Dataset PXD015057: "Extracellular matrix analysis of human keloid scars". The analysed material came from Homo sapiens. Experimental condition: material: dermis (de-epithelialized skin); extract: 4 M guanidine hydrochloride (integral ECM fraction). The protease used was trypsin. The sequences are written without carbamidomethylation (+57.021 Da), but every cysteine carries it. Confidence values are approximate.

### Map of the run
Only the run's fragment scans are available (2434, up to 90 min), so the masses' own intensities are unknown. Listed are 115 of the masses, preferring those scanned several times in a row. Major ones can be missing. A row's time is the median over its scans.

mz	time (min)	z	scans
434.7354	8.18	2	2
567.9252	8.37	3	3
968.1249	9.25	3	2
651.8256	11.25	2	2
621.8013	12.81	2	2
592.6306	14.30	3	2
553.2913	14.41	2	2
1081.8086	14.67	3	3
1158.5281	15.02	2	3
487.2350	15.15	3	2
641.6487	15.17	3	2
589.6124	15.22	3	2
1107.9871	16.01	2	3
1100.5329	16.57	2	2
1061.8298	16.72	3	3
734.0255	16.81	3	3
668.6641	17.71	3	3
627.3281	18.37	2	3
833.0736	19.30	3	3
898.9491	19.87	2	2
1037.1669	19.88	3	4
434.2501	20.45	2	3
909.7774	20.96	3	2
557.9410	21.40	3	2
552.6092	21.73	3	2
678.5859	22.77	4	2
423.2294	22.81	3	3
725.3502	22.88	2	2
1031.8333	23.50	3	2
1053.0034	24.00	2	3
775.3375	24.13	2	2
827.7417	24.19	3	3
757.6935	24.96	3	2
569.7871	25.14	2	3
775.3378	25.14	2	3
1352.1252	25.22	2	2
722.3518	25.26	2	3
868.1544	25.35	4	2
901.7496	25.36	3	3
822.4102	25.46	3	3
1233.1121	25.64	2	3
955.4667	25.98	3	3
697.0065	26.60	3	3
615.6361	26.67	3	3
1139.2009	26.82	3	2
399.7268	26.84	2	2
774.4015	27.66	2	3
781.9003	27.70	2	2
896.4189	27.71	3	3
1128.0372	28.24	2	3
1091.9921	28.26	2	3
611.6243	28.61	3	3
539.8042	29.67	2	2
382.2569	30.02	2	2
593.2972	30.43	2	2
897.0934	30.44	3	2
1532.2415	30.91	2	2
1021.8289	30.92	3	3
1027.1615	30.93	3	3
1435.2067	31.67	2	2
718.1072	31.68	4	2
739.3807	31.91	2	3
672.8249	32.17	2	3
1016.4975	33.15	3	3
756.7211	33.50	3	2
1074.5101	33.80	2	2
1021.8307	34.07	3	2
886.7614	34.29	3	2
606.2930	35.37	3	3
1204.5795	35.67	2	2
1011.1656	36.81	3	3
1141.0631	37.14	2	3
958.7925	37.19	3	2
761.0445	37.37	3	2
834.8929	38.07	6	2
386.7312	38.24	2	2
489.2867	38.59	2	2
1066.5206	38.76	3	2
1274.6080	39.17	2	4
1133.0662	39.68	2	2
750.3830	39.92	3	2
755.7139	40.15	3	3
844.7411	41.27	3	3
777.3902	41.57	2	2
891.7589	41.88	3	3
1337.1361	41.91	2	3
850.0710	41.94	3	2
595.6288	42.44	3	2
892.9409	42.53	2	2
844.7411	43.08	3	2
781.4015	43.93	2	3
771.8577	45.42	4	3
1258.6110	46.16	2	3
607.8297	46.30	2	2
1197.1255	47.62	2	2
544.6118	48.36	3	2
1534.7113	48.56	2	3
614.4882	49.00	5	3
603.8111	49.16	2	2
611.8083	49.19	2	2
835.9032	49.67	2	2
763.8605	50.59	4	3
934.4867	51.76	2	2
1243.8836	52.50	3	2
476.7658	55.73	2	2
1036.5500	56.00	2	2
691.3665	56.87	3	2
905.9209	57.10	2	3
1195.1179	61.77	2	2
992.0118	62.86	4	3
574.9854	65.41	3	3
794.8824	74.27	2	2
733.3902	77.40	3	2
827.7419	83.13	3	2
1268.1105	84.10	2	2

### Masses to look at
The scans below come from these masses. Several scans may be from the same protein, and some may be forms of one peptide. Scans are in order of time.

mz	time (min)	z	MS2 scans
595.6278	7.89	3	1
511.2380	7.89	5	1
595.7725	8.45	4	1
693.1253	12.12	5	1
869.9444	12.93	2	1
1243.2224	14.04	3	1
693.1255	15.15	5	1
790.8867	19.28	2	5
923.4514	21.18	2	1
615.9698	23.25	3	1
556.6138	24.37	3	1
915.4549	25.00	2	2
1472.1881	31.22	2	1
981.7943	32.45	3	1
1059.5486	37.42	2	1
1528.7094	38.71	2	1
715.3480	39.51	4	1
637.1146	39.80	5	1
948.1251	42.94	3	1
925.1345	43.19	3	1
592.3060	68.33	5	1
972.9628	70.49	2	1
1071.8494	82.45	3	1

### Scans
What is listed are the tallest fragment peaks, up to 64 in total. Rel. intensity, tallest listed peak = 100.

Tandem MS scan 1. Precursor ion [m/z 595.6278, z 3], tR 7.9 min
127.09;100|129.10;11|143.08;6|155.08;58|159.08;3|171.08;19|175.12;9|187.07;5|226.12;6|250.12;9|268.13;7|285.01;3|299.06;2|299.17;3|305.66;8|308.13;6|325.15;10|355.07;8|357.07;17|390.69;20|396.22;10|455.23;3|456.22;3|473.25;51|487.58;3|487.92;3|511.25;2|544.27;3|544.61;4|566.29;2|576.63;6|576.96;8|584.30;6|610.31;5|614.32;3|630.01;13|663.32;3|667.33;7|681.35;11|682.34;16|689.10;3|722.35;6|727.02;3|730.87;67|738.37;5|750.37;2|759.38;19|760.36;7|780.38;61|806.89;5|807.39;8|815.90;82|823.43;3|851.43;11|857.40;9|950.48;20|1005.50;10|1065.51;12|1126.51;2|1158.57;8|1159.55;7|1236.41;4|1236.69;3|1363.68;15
Candidate: GPP(+15.99)GPP(+15.99)GKDGLP(+15.99)GHP(+15.99)GQR [75%]
Assignments: 127.09 is a(2) | 143.08 is internal-P(+15.99)G-CO | 155.08 is b(2) | 171.08 is internal-P(+15.99)G | 175.12 is y(1) | 250.12 is b(3)-H2O | 268.13 is b(3) | 299.17 is internal-P(+15.99)GK | 305.66 is y(5)(2+) | 308.13 is internal-P(+15.99)GH | 325.15 is b(4) | 390.69 is y(7)(2+) | 396.22 is internal-PP(+15.99)GK | 456.22 is y(4)-NH3 | 473.25 is y(4) | 511.25 is internal-PP(+15.99)GKD | 544.27 is y(16)(3+) | 544.61 is y(16)(3+) iso1 | 566.29 is internal-P(+15.99)GPP(+15.99)GK | 584.30 is internal-P(+15.99)GKDGL | 610.31 is y(5) | 667.33 is y(6) | 682.34 is y(13)(2+) | 722.35 is y(14)-NH3(2+) | 730.87 is y(14)(2+) | 750.37 is y(15)-H2O(2+) | 759.38 is y(15)(2+) | 780.38 is y(7) | 806.89 is y(16)-H2O(2+) | 807.39 is y(16)-NH3(2+) | 815.90 is y(16)(2+) | 950.48 is y(9) | 1005.50 is b(11) | 1065.51 is y(10) | 1363.68 is y(13)

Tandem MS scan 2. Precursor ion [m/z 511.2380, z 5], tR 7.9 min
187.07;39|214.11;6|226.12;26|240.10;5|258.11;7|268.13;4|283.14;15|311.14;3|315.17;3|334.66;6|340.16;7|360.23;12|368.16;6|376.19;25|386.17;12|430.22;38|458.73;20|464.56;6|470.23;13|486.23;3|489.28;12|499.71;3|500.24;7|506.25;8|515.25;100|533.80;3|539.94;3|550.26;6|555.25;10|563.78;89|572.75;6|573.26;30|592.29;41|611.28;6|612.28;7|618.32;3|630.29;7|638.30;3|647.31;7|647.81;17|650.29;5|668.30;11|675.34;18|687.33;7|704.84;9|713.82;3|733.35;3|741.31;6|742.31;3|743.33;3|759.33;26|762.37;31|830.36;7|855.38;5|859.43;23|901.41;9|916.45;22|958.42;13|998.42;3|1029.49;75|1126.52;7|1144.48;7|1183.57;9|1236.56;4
Candidate: GESGNKGEP(+15.99)GSAGPQGPP(+15.99)GPSGEEGKR [70%]
Assignments: 187.07 is b(2) | 226.12 is internal-PQ | 240.10 is internal-P(+15.99)GS-H2O | 258.11 is internal-P(+15.99)GS | 268.13 is internal-GPP(+15.99) | 283.14 is internal-GPQ | 315.17 is internal-KGE | 340.16 is internal-GPQG | 360.23 is y(3) | 376.19 is y(11)(3+) | 386.17 is internal-P(+15.99)GSAG | 430.22 is y(8)(2+) | 458.73 is y(9)(2+) | 470.23 is y(14)(3+) | 499.71 is b(11)-H2O(2+) | 506.25 is y(10)-H2O(2+) | 515.25 is y(10)(2+) | 550.26 is internal-PQGPP(+15.99)G | 555.25 is b(6)-H2O | 563.78 is y(11)(2+) | 572.75 is b(13)(2+) | 573.26 is b(6) | 592.29 is y(12)(2+) | 612.28 is b(7)-H2O | 618.32 is y(5) | 630.29 is b(7) | 647.31 is y(13)-H2O(2+) | 647.81 is y(13)-NH3(2+) | 675.34 is y(6) | 704.84 is y(14)(2+) | 713.82 is b(16)(2+) | 733.35 is y(15)(2+) | 741.31 is b(8)-H2O | 742.31 is b(8)-NH3 | 759.33 is b(8) | 762.37 is y(7) | 859.43 is y(8) | 916.45 is y(9) | 998.42 is b(11)-H2O | 1029.49 is y(10) | 1144.48 is b(13) | 1183.57 is y(12)

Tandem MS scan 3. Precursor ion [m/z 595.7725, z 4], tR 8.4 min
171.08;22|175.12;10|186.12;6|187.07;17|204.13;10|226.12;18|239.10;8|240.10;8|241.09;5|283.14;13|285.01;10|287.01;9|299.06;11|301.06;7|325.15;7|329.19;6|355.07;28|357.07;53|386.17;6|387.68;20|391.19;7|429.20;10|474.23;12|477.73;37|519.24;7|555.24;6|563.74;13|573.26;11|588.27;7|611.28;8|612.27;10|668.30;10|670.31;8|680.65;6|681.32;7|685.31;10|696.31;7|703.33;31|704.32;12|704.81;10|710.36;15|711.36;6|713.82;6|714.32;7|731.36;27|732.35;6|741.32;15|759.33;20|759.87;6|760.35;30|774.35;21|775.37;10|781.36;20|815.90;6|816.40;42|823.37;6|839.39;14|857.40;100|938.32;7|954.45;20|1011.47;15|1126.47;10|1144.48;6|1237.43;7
Candidate: GESGNKGEP(+15.99)GSAGPQGPPGPSGEEGK [35%]
Assignments: 171.08 is internal-P(+15.99)G | 186.12 is y(2)-H2O | 187.07 is b(2) | 204.13 is y(2) | 226.12 is internal-PQ | 283.14 is internal-GPQ | 386.17 is internal-P(+15.99)GSAG | 429.20 is y(9)(2+) | 477.73 is y(10)(2+) | 519.24 is y(5) | 563.74 is b(13)-H2O(2+) | 588.27 is y(6)-H2O | 612.27 is b(7)-H2O | 703.33 is y(7) | 704.81 is b(16)-H2O(2+) | 713.82 is b(16)(2+) | 714.32 is b(16)(2+) iso1 | 741.32 is b(8)-H2O | 759.33 is b(8) | 760.35 is y(8) | 857.40 is y(9) | 954.45 is y(10) | 1011.47 is y(11) | 1126.47 is b(13)-H2O | 1144.48 is b(13)

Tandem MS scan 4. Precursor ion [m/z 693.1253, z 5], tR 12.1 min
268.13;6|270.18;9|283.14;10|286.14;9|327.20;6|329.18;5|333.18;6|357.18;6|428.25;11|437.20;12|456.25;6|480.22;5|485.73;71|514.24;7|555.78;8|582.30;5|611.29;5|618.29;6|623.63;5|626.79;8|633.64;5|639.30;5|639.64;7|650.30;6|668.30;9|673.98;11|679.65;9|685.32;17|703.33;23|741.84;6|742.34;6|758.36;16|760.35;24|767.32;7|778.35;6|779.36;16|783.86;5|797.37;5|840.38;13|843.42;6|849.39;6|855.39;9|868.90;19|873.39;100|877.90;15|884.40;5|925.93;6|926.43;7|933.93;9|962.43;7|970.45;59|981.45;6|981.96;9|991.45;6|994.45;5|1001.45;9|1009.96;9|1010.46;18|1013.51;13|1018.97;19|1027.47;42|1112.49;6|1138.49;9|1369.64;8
Candidate: GLVGEP(+15.99)GPAGSKGESGNKGEP(+15.99)GSAGPQGPP(+15.99)GPSGEEGK [35%]
Assignments: 268.13 is internal-P(+15.99)GP | 270.18 is b(3) | 283.14 is internal-GPQ | 286.14 is internal-VGE | 327.20 is b(4) | 333.18 is y(3) | 428.25 is a(5) | 437.20 is y(9)(2+) | 456.25 is b(5) | 485.73 is y(10)(2+) | 514.24 is y(11)(2+) | 626.79 is y(13)(2+) | 685.32 is y(7)-H2O | 703.33 is y(7) | 742.34 is y(8)-H2O | 760.35 is y(8) | 855.39 is y(9)-H2O | 873.39 is y(9) | 970.45 is y(10) | 1027.47 is y(11) | 1138.49 is y(12)-NH3

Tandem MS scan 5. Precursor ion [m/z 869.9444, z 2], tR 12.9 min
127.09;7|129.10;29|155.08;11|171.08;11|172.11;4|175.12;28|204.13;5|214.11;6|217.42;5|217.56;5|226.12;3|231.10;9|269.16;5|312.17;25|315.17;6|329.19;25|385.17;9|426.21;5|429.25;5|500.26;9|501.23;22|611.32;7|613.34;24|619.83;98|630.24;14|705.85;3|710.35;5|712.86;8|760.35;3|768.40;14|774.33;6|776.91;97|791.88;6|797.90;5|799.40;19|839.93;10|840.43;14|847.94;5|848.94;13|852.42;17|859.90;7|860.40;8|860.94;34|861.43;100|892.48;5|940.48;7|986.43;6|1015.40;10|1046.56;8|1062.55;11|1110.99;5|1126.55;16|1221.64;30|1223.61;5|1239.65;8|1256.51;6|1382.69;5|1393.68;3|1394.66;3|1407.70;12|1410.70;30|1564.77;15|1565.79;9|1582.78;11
Candidate: GEKGEP(+15.99)GLRGEIGNPGR [70%]
Assignments: 127.09 is internal-PG-CO | 155.08 is internal-PG | 171.08 is internal-P(+15.99)G | 175.12 is y(1) | 312.17 is y(3)-NH3 | 315.17 is b(3) | 329.19 is y(3) | 426.21 is y(4)-NH3 | 500.26 is y(5) | 501.23 is b(5) | 613.34 is y(6) | 619.83 is y(12)(2+) | 705.85 is b(14)(2+) | 712.86 is y(14)(2+) | 768.40 is y(15)-NH3(2+) | 776.91 is y(15)(2+) | 799.40 is y(8) | 860.94 is parent-H2O(2+) | 861.43 is parent-NH3(2+) | 940.48 is b(9) | 1126.55 is b(11) | 1393.68 is b(14)-NH3 | 1407.70 is y(14)-NH3 | 1410.70 is b(14) | 1564.77 is b(16)

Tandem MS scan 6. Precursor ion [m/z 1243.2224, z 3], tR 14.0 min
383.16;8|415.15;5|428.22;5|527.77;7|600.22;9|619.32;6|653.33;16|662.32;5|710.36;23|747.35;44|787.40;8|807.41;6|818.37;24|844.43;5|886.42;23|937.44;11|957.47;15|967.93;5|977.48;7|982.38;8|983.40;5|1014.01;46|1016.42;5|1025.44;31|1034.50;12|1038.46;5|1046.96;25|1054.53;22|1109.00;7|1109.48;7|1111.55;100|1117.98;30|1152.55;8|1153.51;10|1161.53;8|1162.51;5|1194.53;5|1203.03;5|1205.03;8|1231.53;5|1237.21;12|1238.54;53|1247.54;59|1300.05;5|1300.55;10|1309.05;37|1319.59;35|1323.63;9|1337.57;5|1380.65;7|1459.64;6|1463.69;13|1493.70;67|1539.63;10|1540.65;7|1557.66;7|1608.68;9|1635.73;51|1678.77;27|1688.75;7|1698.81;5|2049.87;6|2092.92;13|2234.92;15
Candidate: none found

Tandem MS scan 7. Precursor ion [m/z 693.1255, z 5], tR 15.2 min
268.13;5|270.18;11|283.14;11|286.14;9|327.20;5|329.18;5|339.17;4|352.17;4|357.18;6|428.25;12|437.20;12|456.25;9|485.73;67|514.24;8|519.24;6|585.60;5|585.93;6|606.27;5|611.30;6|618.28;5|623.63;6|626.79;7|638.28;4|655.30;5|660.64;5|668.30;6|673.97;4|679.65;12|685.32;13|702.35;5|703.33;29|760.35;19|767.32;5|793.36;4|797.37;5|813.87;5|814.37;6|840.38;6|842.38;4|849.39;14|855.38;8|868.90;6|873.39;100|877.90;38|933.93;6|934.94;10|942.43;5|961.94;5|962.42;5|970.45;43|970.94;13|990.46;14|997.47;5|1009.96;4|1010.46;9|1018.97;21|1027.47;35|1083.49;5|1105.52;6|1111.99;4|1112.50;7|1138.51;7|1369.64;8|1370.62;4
Candidate: no reliable match

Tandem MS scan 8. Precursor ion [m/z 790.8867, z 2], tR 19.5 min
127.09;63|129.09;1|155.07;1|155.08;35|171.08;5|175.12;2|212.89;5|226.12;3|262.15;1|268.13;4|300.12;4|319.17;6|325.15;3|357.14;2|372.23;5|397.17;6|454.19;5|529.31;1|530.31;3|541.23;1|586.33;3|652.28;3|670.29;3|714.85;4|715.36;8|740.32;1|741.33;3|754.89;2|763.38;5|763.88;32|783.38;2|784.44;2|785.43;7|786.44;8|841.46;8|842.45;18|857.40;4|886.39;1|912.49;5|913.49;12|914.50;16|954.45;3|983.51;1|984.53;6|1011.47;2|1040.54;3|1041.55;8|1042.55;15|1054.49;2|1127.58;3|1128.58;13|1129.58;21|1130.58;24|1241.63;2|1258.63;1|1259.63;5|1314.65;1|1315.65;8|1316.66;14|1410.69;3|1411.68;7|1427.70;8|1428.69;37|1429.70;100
Candidate: GPP(+15.99)GESGAAGPTGPIGSR [30%] or GP(+15.99)PGESGAAGPTGPIGSR [10%]
These differ only in where the modification sits.
Assignments (top candidate): 127.09 is a(2) | 155.08 is b(2) | 175.12 is y(1) | 226.12 is internal-AGP | 262.15 is y(2) | 268.13 is b(3) | 300.12 is internal-P(+15.99)GE | 319.17 is y(3) | 325.15 is b(4) | 397.17 is internal-PP(+15.99)GE | 454.19 is b(5) | 529.31 is y(5) | 541.23 is b(6) | 586.33 is y(6) | 740.32 is b(9) | 784.44 is y(8) | 841.46 is y(9) | 912.49 is y(10) | 983.51 is y(11) | 1040.54 is y(12) | 1127.58 is y(13)

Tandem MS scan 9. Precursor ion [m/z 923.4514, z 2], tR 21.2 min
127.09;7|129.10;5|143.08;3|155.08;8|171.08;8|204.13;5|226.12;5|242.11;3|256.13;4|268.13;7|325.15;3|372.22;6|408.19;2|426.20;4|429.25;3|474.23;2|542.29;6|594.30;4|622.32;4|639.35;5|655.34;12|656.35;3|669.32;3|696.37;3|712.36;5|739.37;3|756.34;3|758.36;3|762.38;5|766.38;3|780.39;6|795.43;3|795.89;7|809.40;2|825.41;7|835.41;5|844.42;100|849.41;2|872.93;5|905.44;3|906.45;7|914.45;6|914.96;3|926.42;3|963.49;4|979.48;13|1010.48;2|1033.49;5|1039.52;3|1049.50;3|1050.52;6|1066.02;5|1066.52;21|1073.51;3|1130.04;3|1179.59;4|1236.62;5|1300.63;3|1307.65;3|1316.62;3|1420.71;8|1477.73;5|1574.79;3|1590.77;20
Candidate: TGPP(+15.99)GPSGISGPP(+15.99)GP(+15.99)P(+15.99)GPAGK [50%] or TGPP(+15.99)GPSGISGP(+15.99)P(+15.99)GPP(+15.99)GPAGK [25%]
These differ only in where the modification sits.
Assignments (top candidate): 127.09 is internal-GP-CO | 129.10 is y(1)-H2O | 143.08 is internal-P(+15.99)G-CO | 155.08 is internal-GP | 171.08 is internal-P(+15.99)G | 204.13 is y(2) | 226.12 is internal-GPA | 242.11 is internal-GPS | 256.13 is b(3) | 268.13 is internal-GPP(+15.99) | 325.15 is internal-GPP(+15.99)G | 372.22 is y(4) | 408.19 is b(5)-H2O | 426.20 is b(5) | 429.25 is y(5) | 542.29 is y(6) | 655.34 is y(7) | 712.36 is y(8) | 739.37 is y(17)(2+) | 762.38 is b(9)-H2O | 780.39 is b(9) | 795.89 is y(18)(2+) | 825.41 is y(9) | 835.41 is y(19)-H2O(2+) | 844.42 is y(19)(2+) | 849.41 is b(10)-H2O | 872.93 is y(20)(2+) | 905.44 is y(10)-NH3 | 914.45 is parent-H2O(2+) | 979.48 is y(11) | 1049.50 is y(12)-NH3 | 1066.52 is y(12) | 1179.59 is y(13) | 1236.62 is y(14) | 1420.71 is y(16) | 1477.73 is y(17) | 1590.77 is y(18)

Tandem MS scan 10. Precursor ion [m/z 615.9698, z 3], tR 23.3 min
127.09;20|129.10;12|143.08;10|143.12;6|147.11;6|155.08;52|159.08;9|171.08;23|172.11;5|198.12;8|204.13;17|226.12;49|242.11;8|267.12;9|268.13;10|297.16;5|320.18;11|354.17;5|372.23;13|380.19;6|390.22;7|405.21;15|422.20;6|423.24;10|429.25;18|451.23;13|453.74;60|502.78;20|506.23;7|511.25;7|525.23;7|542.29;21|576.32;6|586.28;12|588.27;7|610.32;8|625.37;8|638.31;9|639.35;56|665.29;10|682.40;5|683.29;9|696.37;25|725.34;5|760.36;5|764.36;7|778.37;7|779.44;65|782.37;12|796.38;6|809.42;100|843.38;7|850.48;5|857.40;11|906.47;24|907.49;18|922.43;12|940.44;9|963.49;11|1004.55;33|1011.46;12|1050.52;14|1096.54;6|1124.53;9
Candidate: TGP(+15.99)P(+15.99)GPSGISGPP(+15.99)GPP(+15.99)GPAGK [35%] or TGPP(+15.99)GP(+15.99)SGISGPP(+15.99)GPP(+15.99)GPAGK [35%]
These differ only in where the modification sits.
Assignments (top candidate): 127.09 is internal-GP-CO | 129.10 is y(1)-H2O | 143.08 is internal-GP(+15.99)-CO | 147.11 is y(1) | 155.08 is internal-GP | 159.08 is b(2) | 171.08 is internal-GP(+15.99) | 204.13 is y(2) | 226.12 is internal-GPA | 242.11 is internal-GPS | 268.13 is internal-P(+15.99)GP | 320.18 is y(7)(2+) | 372.23 is y(4) | 405.21 is y(9)(2+) | 429.25 is y(5) | 453.74 is y(10)(2+) | 542.29 is y(6) | 639.35 is y(7) | 665.29 is b(8)-H2O | 696.37 is y(8) | 778.37 is b(9)-H2O | 796.38 is b(9) | 809.42 is y(9) | 906.47 is y(10) | 922.43 is b(11)-H2O | 940.44 is b(11) | 963.49 is y(11) | 1050.52 is y(12)

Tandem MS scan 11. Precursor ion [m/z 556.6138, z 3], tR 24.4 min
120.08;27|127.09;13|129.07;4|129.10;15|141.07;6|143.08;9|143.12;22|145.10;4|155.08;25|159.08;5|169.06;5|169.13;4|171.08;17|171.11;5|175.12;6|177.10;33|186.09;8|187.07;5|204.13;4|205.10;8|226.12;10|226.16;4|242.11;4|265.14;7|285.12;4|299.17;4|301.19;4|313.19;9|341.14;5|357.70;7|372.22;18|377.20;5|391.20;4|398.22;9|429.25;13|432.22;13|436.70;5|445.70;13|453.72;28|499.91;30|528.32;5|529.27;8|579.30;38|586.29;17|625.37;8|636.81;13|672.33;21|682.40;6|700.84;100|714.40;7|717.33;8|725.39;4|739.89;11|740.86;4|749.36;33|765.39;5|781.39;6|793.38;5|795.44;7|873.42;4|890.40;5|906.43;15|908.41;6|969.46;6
Candidate: GLPGADGRAGVMGPP(+15.99)GSR [70%]
Assignments: 143.12 is a(2) | 171.11 is b(2) | 175.12 is y(1) | 226.12 is internal-PGA | 265.14 is y(5)(2+) | 341.14 is internal-PGAD | 432.22 is y(4) | 499.91 is y(16)(3+) | 529.27 is y(5) | 579.30 is y(12)(2+) | 586.29 is y(6) | 636.81 is y(13)(2+) | 672.33 is y(14)(2+) | 700.84 is y(15)(2+) | 717.33 is y(7) | 740.86 is y(16)-NH3(2+) | 749.36 is y(16)(2+) | 873.42 is y(9)

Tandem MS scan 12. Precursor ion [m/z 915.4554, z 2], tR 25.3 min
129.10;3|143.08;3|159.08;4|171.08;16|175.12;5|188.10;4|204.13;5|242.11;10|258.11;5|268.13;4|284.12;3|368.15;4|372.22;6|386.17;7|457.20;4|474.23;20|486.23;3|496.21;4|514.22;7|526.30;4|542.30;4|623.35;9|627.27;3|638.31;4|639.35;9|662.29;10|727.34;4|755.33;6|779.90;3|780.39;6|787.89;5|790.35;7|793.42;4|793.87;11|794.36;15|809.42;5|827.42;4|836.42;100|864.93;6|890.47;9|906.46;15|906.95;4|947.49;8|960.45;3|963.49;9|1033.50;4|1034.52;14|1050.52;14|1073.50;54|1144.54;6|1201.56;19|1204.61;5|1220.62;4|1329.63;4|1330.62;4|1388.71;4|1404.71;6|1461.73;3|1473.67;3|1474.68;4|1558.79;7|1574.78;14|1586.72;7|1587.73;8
Candidate: TGPP(+15.99)GPSGISGPP(+15.99)GPP(+15.99)GPAGK [55%] or TGPP(+15.99)GPSGISGP(+15.99)P(+15.99)GPPGPAGK [5%]
These differ only in where the modification sits.
Assignments (top candidate): 129.10 is y(1)-H2O | 159.08 is b(2) | 204.13 is y(2) | 242.11 is internal-GPS | 268.13 is internal-GPP(+15.99) | 372.22 is y(4) | 542.30 is y(6) | 639.35 is y(7) | 780.39 is b(9) | 787.89 is y(18)(2+) | 809.42 is y(9) | 827.42 is y(19)-H2O(2+) | 836.42 is y(19)(2+) | 864.93 is y(20)(2+) | 906.46 is y(10) | 906.95 is parent-NH3(2+) | 963.49 is y(11) | 1033.50 is y(12)-NH3 | 1050.52 is y(12) | 1220.62 is y(14) | 1404.71 is y(16) | 1461.73 is y(17) | 1574.78 is y(18)

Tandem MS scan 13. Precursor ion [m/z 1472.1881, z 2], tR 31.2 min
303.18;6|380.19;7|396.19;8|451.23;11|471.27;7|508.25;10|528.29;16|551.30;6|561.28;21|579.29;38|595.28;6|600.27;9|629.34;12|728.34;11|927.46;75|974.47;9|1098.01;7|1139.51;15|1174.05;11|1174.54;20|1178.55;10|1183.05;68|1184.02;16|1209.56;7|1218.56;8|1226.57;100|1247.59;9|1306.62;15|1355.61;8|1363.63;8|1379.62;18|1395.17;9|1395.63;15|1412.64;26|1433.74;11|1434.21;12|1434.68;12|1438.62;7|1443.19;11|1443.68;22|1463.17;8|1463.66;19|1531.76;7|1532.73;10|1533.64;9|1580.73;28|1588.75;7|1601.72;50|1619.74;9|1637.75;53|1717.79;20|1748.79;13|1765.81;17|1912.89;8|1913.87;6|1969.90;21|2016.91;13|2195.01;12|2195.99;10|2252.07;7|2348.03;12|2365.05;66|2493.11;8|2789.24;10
Candidate: GPPGAAGAP(+15.99)GPQGFQGPAGEP(+15.99)GEP(+15.99)GQTGPAGAR [75%]
Assignments: 303.18 is y(3) | 380.19 is b(5) | 396.19 is internal-P(+15.99)GPQ | 451.23 is b(6) | 471.27 is y(5) | 508.25 is b(7) | 528.29 is y(6) | 551.30 is a(8) | 561.28 is b(8)-H2O | 579.29 is b(8) | 600.27 is internal-P(+15.99)GPQGF | 629.34 is y(7) | 927.46 is y(10) | 974.47 is b(12) | 1098.01 is y(23)(2+) | 1174.05 is y(25)-H2O(2+) | 1174.54 is y(25)-NH3(2+) | 1178.55 is b(14) | 1183.05 is y(25)(2+) | 1209.56 is y(13)-NH3 | 1218.56 is y(26)(2+) | 1226.57 is y(13) | 1306.62 is b(15) | 1355.61 is y(14) | 1363.63 is b(16) | 1412.64 is y(15) | 1434.68 is y(32)-H2O(2+) | 1443.68 is y(32)(2+) | 1463.17 is parent-H2O(2+) | 1463.66 is parent-NH3(2+) | 1580.73 is y(17) | 1588.75 is b(19) | 1619.74 is y(18)-H2O | 1637.75 is y(18) | 1717.79 is b(20) | 1748.79 is y(19)-NH3 | 1765.81 is y(19) | 1912.89 is y(20) | 1969.90 is y(21) | 2016.91 is b(23) | 2195.01 is y(23) | 2348.03 is y(25)-NH3

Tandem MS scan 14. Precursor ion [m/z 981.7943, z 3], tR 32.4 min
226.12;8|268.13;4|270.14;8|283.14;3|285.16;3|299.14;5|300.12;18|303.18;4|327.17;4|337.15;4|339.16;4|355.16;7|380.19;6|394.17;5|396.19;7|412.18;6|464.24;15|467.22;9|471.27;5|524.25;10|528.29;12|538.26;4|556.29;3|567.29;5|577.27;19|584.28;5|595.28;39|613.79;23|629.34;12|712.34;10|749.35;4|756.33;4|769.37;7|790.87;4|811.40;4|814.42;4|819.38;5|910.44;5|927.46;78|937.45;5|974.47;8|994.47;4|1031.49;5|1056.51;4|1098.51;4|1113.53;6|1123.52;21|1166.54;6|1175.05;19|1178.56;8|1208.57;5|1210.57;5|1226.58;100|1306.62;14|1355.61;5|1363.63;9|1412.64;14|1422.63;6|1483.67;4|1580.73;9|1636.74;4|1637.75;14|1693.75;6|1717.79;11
Candidate: GPP(+15.99)GAAGAPGPQGFQGPAGEP(+15.99)GEP(+15.99)GQTGPAGAR [70%]
Assignments: 226.12 is internal-PQ | 268.13 is b(3) | 283.14 is internal-GPQ | 299.14 is internal-P(+15.99)GQ | 300.12 is internal-GEP(+15.99) | 303.18 is y(3) | 327.17 is internal-TGPA | 339.16 is internal-PP(+15.99)GA | 355.16 is internal-PAGE | 380.19 is internal-PGPQ | 396.19 is b(5) | 464.24 is y(10)(2+) | 467.22 is b(6) | 471.27 is y(5) | 524.25 is b(7) | 528.29 is y(6) | 567.29 is a(8) | 577.27 is b(8)-H2O | 584.28 is internal-PGPQGF | 595.28 is b(8) | 613.79 is y(13)(2+) | 629.34 is y(7) | 749.35 is b(10) | 790.87 is y(17)(2+) | 814.42 is y(9) | 819.38 is y(18)(2+) | 910.44 is y(10)-NH3 | 927.46 is y(10) | 974.47 is b(12) | 1031.49 is b(13) | 1056.51 is y(11) | 1113.53 is y(12) | 1166.54 is y(25)-NH3(2+) | 1175.05 is y(25)(2+) | 1178.56 is b(14) | 1208.57 is y(13)-H2O | 1210.57 is y(26)(2+) | 1226.58 is y(13) | 1306.62 is b(15) | 1355.61 is y(14) | 1363.63 is b(16) | 1412.64 is y(15) | 1483.67 is y(16) | 1580.73 is y(17) | 1637.75 is y(18) | 1717.79 is b(20)

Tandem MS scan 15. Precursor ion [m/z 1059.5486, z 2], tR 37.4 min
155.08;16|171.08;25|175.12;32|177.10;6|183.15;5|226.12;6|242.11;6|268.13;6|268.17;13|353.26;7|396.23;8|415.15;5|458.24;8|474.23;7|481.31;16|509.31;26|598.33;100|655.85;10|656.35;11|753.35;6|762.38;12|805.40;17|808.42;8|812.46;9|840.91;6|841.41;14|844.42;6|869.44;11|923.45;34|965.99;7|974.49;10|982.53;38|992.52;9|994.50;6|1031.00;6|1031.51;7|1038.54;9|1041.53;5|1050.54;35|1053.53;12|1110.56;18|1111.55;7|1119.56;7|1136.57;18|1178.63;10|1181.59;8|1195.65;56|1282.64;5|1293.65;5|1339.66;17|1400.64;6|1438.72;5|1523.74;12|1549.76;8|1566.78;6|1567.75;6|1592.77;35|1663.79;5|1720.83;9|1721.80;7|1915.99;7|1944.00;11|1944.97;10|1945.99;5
Candidate: LGPLGAP(+15.99)GEDGRP(+15.99)GPP(+15.99)GSIGIR [35%]
Assignments: 155.08 is internal-GP | 171.08 is internal-P(+15.99)G | 175.12 is y(1) | 242.11 is internal-GAP(+15.99) | 268.13 is internal-P(+15.99)GP | 268.17 is b(3) | 415.15 is internal-P(+15.99)GED | 481.31 is a(6) | 509.31 is b(6) | 598.33 is y(12)(2+) | 655.85 is y(13)(2+) | 656.35 is y(13)(2+) iso1 | 805.40 is y(16)(2+) | 808.42 is b(9) | 812.46 is y(8) | 840.91 is y(17)(2+) | 869.44 is y(18)(2+) | 923.45 is b(10) | 965.99 is y(20)-NH3(2+) | 974.49 is y(20)(2+) | 982.53 is y(10) | 994.50 is y(21)-NH3(2+) | 1050.54 is parent-H2O(2+) | 1136.57 is b(12) | 1178.63 is y(12)-NH3 | 1195.65 is y(12) | 1293.65 is y(13)-NH3 | 1592.77 is y(16)-NH3 | 1663.79 is y(17)-NH3 | 1720.83 is y(18)-NH3 | 1915.99 is a(21) | 1944.00 is b(21)

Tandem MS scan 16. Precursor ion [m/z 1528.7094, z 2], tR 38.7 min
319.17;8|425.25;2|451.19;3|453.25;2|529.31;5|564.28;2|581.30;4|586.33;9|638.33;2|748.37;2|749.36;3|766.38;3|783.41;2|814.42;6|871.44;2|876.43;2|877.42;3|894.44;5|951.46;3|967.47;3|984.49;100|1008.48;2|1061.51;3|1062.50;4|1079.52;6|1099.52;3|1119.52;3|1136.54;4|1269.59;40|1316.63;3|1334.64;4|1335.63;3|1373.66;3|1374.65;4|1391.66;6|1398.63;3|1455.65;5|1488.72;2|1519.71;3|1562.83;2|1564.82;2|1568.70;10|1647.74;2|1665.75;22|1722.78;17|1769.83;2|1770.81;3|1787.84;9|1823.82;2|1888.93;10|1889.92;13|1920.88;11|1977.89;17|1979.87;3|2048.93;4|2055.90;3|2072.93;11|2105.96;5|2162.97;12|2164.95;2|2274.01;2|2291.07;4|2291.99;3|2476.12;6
Candidate: GPQGLQGQQGGAGPTGPP(+15.99)GEP(+15.99)GDP(+15.99)GPMGPIGSR [75%]
Assignments: 319.17 is y(3) | 425.25 is a(5) | 453.25 is b(5) | 529.31 is y(5) | 564.28 is b(6)-NH3 | 581.30 is b(6) | 586.33 is y(6) | 638.33 is b(7) | 748.37 is b(8)-H2O | 749.36 is b(8)-NH3 | 766.38 is b(8) | 814.42 is y(8) | 871.44 is y(9) | 876.43 is b(9)-H2O | 877.42 is b(9)-NH3 | 894.44 is b(9) | 951.46 is b(10) | 967.47 is y(10)-NH3 | 984.49 is y(10) | 1008.48 is b(11) | 1061.51 is b(12)-H2O | 1062.50 is b(12)-NH3 | 1079.52 is b(12) | 1099.52 is y(11) | 1119.52 is b(13)-NH3 | 1136.54 is b(13) | 1269.59 is y(13) | 1316.63 is b(15)-H2O | 1334.64 is b(15) | 1373.66 is b(16)-H2O | 1374.65 is b(16)-NH3 | 1391.66 is b(16) | 1398.63 is y(14) | 1455.65 is y(15) | 1488.72 is b(17) | 1519.71 is parent-H2O(2+) | 1568.70 is y(16) | 1647.74 is y(17)-H2O | 1665.75 is y(17) | 1722.78 is y(18) | 1769.83 is b(20)-H2O | 1770.81 is b(20)-NH3 | 1787.84 is b(20) | 1823.82 is y(19) | 1920.88 is y(20) | 1977.89 is y(21) | 2048.93 is y(22) | 2055.90 is b(23)-NH3 | 2072.93 is b(23) | 2105.96 is y(23) | 2162.97 is y(24) | 2274.01 is y(25)-NH3 | 2476.12 is y(27)

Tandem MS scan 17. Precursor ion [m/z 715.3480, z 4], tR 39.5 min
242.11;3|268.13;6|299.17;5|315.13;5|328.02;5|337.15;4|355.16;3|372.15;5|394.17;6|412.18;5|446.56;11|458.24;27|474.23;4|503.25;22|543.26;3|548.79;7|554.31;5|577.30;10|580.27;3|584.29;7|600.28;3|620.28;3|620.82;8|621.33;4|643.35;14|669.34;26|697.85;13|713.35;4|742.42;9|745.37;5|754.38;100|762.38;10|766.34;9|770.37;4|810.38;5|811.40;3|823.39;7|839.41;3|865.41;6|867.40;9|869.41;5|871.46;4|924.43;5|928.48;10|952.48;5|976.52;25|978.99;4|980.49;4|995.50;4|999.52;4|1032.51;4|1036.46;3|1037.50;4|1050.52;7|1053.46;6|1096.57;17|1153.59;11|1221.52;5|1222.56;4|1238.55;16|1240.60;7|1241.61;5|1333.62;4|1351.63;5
Candidate: GEQGPP(+15.99)GPP(+15.99)GFQGLP(+15.99)GPSGPAGEVGKPGER [60%]
Assignments: 242.11 is internal-GPS | 268.13 is internal-GPP(+15.99) | 299.17 is internal-QGL | 315.13 is b(3) | 355.16 is internal-P(+15.99)GPS | 372.15 is b(4) | 412.18 is internal-EQGP | 446.56 is y(14)(3+) | 458.24 is y(4) | 503.25 is y(16)(3+) | 543.26 is internal-PP(+15.99)GFQ | 548.79 is y(11)(2+) | 577.30 is y(12)(2+) | 600.28 is internal-PP(+15.99)GFQG | 620.82 is y(13)(2+) | 643.35 is y(6) | 669.34 is y(14)(2+) | 697.85 is y(15)(2+) | 742.42 is y(7) | 745.37 is y(16)-H2O(2+) | 754.38 is y(16)(2+) | 871.46 is y(8) | 928.48 is y(9) | 999.52 is y(10) | 1053.46 is b(11) | 1096.57 is y(11) | 1153.59 is y(12) | 1221.52 is b(13)-NH3 | 1238.55 is b(13) | 1240.60 is b(27)-H2O(2+) | 1333.62 is b(14)-H2O | 1351.63 is b(14)

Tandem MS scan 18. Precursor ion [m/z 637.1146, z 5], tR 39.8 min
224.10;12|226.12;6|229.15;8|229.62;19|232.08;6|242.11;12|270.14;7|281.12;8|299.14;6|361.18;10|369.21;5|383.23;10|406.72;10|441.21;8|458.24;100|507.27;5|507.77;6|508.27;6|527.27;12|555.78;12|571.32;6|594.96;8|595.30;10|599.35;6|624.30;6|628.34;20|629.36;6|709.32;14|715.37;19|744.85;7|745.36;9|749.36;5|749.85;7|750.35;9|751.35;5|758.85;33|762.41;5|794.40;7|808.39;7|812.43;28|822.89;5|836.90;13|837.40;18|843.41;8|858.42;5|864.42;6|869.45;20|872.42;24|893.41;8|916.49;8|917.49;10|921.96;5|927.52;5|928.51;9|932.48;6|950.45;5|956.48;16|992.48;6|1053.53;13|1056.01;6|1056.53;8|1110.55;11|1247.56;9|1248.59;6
Candidate: GPSGPPGPDGNKGEP(+15.99)GVVGAVGTAGPSGPSGLPGER [60%] or GPSGPP(+15.99)GPDGNKGEPGVVGAVGTAGPSGPSGLPGER [10%]
These differ only in where the modification sits.
Assignments (top candidate): 224.10 is b(3)-H2O | 226.12 is internal-AGP | 229.62 is y(4)(2+) | 242.11 is b(3) | 270.14 is internal-P(+15.99)GV | 281.12 is b(4)-H2O | 299.14 is b(4) | 361.18 is y(3) | 369.21 is internal-P(+15.99)GVV | 406.72 is y(8)(2+) | 441.21 is y(4)-NH3 | 458.24 is y(4) | 527.27 is y(11)(2+) | 555.78 is y(12)(2+) | 571.32 is y(5) | 628.34 is y(6) | 709.32 is b(16)(2+) | 715.37 is y(7) | 749.85 is b(17)-H2O(2+) | 750.35 is b(17)-H2O(2+) iso1 | 758.85 is b(17)(2+) | 808.39 is b(18)(2+) | 812.43 is y(8) | 836.90 is b(19)(2+) | 837.40 is b(19)(2+) iso1 | 869.45 is y(9) | 872.42 is b(20)(2+) | 921.96 is b(21)(2+) | 950.45 is b(22)(2+) | 956.48 is y(10) | 992.48 is b(23)-NH3(2+) | 1053.53 is y(11) | 1056.01 is b(25)-H2O(2+) | 1110.55 is y(12) | 1247.56 is b(14)

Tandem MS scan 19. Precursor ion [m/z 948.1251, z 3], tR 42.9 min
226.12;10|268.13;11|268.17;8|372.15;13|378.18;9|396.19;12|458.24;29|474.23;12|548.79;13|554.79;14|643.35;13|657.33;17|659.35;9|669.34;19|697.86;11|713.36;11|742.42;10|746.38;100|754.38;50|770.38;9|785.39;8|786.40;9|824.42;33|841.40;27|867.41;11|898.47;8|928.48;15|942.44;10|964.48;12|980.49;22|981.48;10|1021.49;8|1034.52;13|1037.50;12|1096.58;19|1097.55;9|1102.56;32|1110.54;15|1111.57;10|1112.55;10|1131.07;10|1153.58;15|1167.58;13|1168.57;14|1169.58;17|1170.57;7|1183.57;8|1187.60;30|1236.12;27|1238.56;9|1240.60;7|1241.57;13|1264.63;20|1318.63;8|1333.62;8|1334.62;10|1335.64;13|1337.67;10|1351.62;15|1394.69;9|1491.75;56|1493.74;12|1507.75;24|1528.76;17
Candidate: GEQGPP(+15.99)GPP(+15.99)GFQGLPGPSGPAGEVGKPGER [65%]
Assignments: 226.12 is internal-GPA | 268.13 is internal-GPP(+15.99) | 268.17 is internal-GLP | 372.15 is b(4) | 396.19 is internal-QGPP(+15.99) | 458.24 is y(4) | 548.79 is y(11)(2+) | 643.35 is y(6) | 669.34 is y(14)(2+) | 697.86 is y(15)(2+) | 742.42 is y(7) | 746.38 is y(16)(2+) | 928.48 is y(9) | 942.44 is parent-NH3(3+) | 1096.58 is y(11) | 1102.56 is y(23)(2+) | 1131.07 is y(24)(2+) | 1153.58 is y(12) | 1187.60 is y(25)(2+) | 1236.12 is y(26)(2+) | 1238.56 is b(13) | 1264.63 is y(27)(2+) | 1333.62 is b(14)-H2O | 1334.62 is b(29)(2+) | 1337.67 is y(14) | 1351.62 is b(14) | 1394.69 is y(15) | 1491.75 is y(16)

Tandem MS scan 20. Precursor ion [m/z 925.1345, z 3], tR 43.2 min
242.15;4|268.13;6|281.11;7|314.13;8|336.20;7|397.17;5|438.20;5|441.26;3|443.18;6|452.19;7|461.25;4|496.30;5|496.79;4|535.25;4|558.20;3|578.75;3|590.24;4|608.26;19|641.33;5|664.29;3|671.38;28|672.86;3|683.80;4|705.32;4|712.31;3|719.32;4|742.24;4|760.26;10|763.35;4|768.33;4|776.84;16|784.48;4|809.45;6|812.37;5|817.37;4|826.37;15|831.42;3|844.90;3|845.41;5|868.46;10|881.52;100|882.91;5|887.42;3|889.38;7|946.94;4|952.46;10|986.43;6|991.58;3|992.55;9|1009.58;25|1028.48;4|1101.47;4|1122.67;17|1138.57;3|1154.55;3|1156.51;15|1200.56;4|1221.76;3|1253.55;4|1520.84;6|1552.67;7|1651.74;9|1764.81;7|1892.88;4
Candidate: GEAGHP(+15.99)GPP(+15.99)GPP(+15.99)GPP(+15.99)GEVIQPLPIQASR [65%]
Assignments: 242.15 is internal-IQ | 268.13 is internal-P(+15.99)GP | 336.20 is y(6)(2+) | 397.17 is internal-PP(+15.99)GE | 438.20 is internal-P(+15.99)GPP(+15.99)G | 441.26 is y(8)(2+) | 452.19 is b(5) | 461.25 is y(4) | 535.25 is internal-P(+15.99)GPP(+15.99)GP | 578.75 is b(13)(2+) | 671.38 is y(6) | 683.80 is b(15)(2+) | 712.31 is b(16)(2+) | 776.84 is b(17)(2+) | 809.45 is y(15)(2+) | 817.37 is b(18)-H2O(2+) | 826.37 is b(18)(2+) | 881.52 is y(8) | 882.91 is b(19)(2+) | 889.38 is b(10) | 946.94 is b(20)(2+) | 986.43 is b(11) | 991.58 is y(9)-H2O | 992.55 is y(9)-NH3 | 1009.58 is y(9) | 1122.67 is y(10) | 1156.51 is b(13) | 1253.55 is b(14) | 1520.84 is y(14) | 1552.67 is b(17) | 1651.74 is b(18) | 1764.81 is b(19) | 1892.88 is b(20)

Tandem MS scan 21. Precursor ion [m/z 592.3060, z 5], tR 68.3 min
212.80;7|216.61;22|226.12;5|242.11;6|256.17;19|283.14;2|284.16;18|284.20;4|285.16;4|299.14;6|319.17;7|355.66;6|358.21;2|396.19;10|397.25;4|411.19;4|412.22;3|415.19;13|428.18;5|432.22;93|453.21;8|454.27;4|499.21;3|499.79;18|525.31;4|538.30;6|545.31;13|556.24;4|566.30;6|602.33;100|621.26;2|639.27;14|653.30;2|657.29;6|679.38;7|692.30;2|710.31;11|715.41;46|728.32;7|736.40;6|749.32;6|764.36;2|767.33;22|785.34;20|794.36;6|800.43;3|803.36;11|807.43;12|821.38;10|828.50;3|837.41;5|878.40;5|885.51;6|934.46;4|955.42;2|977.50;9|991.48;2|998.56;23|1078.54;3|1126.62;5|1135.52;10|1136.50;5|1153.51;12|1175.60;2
Candidate: GPSGEAGTAGPP(+15.99)GTP(+15.99)GPQGLLGAP(+15.99)GILGLP(+15.99)GSR [65%]
Assignments: 216.61 is y(4)(2+) | 226.12 is internal-PQ | 242.11 is b(3) | 283.14 is internal-GPQ | 284.16 is internal-P(+15.99)GI | 284.20 is internal-GLL | 299.14 is b(4) | 319.17 is y(3) | 358.21 is y(7)(2+) | 396.19 is internal-P(+15.99)GPQ | 397.25 is internal-P(+15.99)GIL | 415.19 is y(4)-NH3 | 428.18 is b(5) | 432.22 is y(4) | 453.21 is internal-P(+15.99)GPQG | 454.27 is internal-P(+15.99)GILG | 499.21 is b(6) | 499.79 is y(10)(2+) | 545.31 is y(5) | 556.24 is b(7) | 566.30 is internal-P(+15.99)GPQGL | 602.33 is y(6) | 639.27 is b(8)-H2O | 657.29 is b(8) | 710.31 is b(9)-H2O | 715.41 is y(7) | 728.32 is b(9) | 767.33 is b(10)-H2O | 785.34 is b(10) | 828.50 is y(8) | 885.51 is y(9) | 998.56 is y(10) | 1126.62 is y(12) | 1153.51 is b(14)

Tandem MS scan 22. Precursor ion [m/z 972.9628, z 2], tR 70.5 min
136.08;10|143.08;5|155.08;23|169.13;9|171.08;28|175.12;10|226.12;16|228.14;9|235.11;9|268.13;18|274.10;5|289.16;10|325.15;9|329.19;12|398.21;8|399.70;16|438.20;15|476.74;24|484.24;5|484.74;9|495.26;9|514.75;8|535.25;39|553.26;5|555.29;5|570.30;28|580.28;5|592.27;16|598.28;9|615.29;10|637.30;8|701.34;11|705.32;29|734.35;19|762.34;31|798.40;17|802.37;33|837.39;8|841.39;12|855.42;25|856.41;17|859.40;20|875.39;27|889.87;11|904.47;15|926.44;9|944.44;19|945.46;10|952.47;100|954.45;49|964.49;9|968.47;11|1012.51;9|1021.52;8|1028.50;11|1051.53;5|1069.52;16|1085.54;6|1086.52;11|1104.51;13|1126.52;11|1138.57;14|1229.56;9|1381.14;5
Candidate: no peptide assigned

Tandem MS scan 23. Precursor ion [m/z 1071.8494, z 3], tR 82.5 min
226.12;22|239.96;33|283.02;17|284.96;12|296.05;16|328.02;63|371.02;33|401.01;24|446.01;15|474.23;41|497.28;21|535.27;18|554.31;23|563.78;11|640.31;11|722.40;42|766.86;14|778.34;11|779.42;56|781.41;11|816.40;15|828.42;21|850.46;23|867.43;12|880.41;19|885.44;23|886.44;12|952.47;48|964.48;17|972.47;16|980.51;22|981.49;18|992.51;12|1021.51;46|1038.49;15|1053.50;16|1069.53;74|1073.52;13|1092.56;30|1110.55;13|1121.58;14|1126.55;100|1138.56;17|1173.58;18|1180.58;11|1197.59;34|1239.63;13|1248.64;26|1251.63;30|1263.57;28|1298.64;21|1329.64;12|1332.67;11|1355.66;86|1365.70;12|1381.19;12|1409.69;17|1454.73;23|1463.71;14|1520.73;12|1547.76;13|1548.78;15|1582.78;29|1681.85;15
Candidate: GPSGPP(+15.99)GPDGNKGEP(+15.99)GVVGAVGTAGPSGPSGLP(+15.99)GER [30%] or GPSGPPGP(+15.99)DGNKGEP(+15.99)GVVGAVGTAGPSGPSGLP(+15.99)GER [5%]
These differ only in where the modification sits.
Assignments (top candidate): 226.12 is internal-AGP | 474.23 is y(4) | 535.27 is y(11)(2+) | 563.78 is y(12)(2+) | 766.86 is b(17)(2+) | 778.34 is b(9) | 816.40 is b(18)(2+) | 828.42 is y(8) | 867.43 is y(9)-H2O | 880.41 is b(20)(2+) | 885.44 is y(9) | 972.47 is y(10) | 1069.53 is y(11) | 1126.55 is y(12) | 1197.59 is y(13) | 1263.57 is b(14) | 1298.64 is y(14) | 1355.66 is y(15) | 1409.69 is y(31)(2+) | 1454.73 is y(16) | 1582.78 is y(18) | 1681.85 is y(19)

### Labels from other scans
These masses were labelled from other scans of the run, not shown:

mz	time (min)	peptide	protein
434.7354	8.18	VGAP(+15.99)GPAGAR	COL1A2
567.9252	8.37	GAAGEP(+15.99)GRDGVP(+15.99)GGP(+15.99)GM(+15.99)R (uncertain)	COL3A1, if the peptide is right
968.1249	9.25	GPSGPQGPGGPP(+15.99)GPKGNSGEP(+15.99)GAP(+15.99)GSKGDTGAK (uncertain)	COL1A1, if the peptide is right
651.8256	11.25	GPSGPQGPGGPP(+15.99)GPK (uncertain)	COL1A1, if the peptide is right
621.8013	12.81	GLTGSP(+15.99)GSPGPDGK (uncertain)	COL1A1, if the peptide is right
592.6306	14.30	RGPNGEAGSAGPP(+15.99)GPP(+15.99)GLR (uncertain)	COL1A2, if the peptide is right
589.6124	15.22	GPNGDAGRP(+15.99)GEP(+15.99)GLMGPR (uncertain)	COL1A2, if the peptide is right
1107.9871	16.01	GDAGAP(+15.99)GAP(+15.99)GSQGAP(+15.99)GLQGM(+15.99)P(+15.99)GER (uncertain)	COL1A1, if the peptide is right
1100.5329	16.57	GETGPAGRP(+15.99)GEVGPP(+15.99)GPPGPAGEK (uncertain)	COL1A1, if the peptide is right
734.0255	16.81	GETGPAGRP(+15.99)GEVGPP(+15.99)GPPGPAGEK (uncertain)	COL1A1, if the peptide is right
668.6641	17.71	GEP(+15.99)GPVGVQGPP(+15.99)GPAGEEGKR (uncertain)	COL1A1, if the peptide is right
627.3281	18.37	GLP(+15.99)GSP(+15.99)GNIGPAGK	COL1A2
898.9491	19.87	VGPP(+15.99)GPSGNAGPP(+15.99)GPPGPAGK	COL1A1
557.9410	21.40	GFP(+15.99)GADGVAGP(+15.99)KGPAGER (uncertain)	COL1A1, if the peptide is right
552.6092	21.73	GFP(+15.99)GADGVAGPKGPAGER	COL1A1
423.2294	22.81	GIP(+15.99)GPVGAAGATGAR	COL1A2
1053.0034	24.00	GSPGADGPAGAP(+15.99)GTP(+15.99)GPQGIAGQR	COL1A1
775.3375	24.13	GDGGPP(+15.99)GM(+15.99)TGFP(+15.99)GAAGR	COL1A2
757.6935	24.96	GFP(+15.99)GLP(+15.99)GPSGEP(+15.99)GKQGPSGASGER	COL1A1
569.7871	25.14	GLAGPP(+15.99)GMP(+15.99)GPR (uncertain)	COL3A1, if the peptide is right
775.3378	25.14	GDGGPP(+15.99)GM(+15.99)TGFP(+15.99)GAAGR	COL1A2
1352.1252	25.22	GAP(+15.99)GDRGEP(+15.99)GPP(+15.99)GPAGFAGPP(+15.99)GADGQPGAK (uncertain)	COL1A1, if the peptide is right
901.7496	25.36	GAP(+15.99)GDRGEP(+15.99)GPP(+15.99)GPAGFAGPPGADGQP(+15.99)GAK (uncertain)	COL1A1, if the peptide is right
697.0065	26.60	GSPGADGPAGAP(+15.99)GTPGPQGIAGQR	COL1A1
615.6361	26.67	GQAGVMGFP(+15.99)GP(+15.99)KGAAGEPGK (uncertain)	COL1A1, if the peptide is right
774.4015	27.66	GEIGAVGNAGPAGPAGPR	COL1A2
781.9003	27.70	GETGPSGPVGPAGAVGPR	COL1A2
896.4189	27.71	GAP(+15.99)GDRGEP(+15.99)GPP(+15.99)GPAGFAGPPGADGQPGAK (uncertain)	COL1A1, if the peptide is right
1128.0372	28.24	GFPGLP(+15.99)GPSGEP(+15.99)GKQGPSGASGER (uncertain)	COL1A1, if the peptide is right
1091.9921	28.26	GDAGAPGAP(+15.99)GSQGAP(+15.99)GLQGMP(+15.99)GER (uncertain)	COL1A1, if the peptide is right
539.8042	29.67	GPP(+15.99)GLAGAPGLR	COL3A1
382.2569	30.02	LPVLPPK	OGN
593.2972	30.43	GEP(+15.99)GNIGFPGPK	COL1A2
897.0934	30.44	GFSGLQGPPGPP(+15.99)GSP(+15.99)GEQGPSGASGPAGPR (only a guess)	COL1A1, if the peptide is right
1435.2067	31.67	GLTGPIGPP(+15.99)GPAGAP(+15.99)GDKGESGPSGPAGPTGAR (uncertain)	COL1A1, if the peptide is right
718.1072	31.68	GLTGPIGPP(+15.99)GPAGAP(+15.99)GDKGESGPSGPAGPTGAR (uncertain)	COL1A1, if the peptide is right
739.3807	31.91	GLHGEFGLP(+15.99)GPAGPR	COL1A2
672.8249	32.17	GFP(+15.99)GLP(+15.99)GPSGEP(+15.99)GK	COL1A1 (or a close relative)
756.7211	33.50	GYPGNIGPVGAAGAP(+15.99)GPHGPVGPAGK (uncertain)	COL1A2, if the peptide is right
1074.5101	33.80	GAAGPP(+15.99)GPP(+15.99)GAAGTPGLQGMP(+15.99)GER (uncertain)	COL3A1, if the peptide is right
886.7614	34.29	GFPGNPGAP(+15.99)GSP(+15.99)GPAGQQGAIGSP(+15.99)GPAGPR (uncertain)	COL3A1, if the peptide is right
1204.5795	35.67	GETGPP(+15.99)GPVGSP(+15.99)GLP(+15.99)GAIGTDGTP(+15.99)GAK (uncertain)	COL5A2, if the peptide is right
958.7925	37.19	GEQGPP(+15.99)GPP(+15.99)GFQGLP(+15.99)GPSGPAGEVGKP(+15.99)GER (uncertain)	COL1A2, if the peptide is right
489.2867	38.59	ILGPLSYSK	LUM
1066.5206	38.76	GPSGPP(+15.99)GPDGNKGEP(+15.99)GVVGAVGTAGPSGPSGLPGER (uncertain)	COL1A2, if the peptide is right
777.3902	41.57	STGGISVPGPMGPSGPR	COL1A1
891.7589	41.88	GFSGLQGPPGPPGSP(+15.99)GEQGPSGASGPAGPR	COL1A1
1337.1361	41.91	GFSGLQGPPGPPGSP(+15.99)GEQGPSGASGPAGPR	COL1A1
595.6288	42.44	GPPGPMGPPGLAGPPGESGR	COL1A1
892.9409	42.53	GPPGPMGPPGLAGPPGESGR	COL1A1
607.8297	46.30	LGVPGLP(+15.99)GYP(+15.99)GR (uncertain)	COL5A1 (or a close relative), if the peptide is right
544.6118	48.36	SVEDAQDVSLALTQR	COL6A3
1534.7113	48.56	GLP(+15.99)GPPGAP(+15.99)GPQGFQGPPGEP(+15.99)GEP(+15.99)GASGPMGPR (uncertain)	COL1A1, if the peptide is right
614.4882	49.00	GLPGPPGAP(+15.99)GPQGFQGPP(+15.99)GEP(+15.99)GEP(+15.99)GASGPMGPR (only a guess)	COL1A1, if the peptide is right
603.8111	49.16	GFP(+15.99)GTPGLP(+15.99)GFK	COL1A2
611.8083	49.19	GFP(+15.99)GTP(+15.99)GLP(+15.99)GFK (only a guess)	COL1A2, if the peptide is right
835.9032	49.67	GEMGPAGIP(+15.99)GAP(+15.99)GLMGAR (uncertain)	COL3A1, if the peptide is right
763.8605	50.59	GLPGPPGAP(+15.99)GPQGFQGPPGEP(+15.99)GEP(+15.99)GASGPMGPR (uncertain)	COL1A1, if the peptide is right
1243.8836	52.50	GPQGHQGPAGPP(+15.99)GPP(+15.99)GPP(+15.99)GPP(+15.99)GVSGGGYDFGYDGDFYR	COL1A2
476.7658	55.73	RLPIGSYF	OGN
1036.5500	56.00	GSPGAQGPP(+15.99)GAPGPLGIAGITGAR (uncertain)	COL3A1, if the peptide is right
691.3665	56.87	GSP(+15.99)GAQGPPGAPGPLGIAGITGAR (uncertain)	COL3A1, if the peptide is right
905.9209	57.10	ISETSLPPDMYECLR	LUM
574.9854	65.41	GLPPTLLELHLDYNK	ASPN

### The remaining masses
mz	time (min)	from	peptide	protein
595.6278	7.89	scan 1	GPP(+15.99)GPP(+15.99)GKDGLP(+15.99)GHP(+15.99)GQR (uncertain)	COL5A1 (or a close relative), if the peptide is right
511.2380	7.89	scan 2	GESGNKGEP(+15.99)GSAGPQGPP(+15.99)GPSGEEGKR (uncertain)	COL1A2, if the peptide is right
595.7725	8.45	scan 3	GESGNKGEP(+15.99)GSAGPQGPPGPSGEEGK (only a guess)	COL1A2, if the peptide is right
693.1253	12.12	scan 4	GLVGEP(+15.99)GPAGSKGESGNKGEP(+15.99)GSAGPQGPP(+15.99)GPSGEEGK (only a guess)	COL1A2, if the peptide is right
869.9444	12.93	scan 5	GEKGEP(+15.99)GLRGEIGNPGR (uncertain)	COL1A2, if the peptide is right
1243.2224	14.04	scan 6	no label	-
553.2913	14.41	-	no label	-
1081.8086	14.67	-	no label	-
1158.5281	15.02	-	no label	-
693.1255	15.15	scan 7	no label	-
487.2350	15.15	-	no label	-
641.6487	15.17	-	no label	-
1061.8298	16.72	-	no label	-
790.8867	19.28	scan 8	GPP(+15.99)GESGAAGPTGPIGSR (only a guess)	COL1A2, if the peptide is right
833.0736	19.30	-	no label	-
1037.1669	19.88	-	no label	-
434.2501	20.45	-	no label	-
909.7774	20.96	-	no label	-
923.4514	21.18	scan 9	TGPP(+15.99)GPSGISGPP(+15.99)GP(+15.99)P(+15.99)GPAGK (only a guess)	COL1A2, if the peptide is right
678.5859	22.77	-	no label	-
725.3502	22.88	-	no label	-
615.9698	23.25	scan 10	TGP(+15.99)P(+15.99)GPSGISGPP(+15.99)GPP(+15.99)GPAGK (only a guess)	COL1A2, if the peptide is right
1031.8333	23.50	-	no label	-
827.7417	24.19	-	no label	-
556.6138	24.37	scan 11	GLPGADGRAGVMGPP(+15.99)GSR (uncertain)	COL1A2, if the peptide is right
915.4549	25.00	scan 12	TGPP(+15.99)GPSGISGPP(+15.99)GPP(+15.99)GPAGK (uncertain)	COL1A2, if the peptide is right
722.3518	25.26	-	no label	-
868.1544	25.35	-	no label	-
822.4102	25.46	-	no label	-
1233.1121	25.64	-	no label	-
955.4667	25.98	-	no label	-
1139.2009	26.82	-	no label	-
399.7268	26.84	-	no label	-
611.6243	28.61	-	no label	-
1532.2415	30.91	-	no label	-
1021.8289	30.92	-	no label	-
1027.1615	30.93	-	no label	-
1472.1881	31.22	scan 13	GPPGAAGAP(+15.99)GPQGFQGPAGEP(+15.99)GEP(+15.99)GQTGPAGAR (uncertain)	COL1A2, if the peptide is right
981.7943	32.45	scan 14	GPP(+15.99)GAAGAPGPQGFQGPAGEP(+15.99)GEP(+15.99)GQTGPAGAR (uncertain)	COL1A2, if the peptide is right
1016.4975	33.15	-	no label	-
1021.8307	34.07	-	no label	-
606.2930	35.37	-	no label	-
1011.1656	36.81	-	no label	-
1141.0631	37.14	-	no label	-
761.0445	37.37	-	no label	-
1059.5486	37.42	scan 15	LGPLGAP(+15.99)GEDGRP(+15.99)GPP(+15.99)GSIGIR (only a guess)	COL5A2, if the peptide is right
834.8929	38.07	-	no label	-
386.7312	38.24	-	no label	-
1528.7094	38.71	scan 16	GPQGLQGQQGGAGPTGPP(+15.99)GEP(+15.99)GDP(+15.99)GPMGPIGSR (uncertain)	COL5A2, if the peptide is right
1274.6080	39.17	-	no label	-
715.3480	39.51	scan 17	GEQGPP(+15.99)GPP(+15.99)GFQGLP(+15.99)GPSGPAGEVGKPGER (uncertain)	COL1A2, if the peptide is right
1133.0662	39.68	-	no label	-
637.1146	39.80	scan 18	GPSGPPGPDGNKGEP(+15.99)GVVGAVGTAGPSGPSGLPGER (uncertain)	COL1A2, if the peptide is right
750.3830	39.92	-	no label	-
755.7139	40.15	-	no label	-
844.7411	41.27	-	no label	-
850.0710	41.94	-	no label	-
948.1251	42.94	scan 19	GEQGPP(+15.99)GPP(+15.99)GFQGLPGPSGPAGEVGKPGER (uncertain)	COL1A2, if the peptide is right
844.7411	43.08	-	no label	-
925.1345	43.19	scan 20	GEAGHP(+15.99)GPP(+15.99)GPP(+15.99)GPP(+15.99)GEVIQPLPIQASR (uncertain)	COL5A1, if the peptide is right
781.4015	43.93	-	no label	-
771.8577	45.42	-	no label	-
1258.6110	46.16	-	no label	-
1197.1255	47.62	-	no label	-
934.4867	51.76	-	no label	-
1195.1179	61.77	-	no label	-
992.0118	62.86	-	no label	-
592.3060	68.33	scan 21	GPSGEAGTAGPP(+15.99)GTP(+15.99)GPQGLLGAP(+15.99)GILGLP(+15.99)GSR (uncertain)	COL1A2, if the peptide is right
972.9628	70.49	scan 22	no label	-
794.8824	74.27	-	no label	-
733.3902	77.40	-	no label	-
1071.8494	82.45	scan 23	GPSGPP(+15.99)GPDGNKGEP(+15.99)GVVGAVGTAGPSGPSGLP(+15.99)GER (only a guess)	COL1A2, if the peptide is right
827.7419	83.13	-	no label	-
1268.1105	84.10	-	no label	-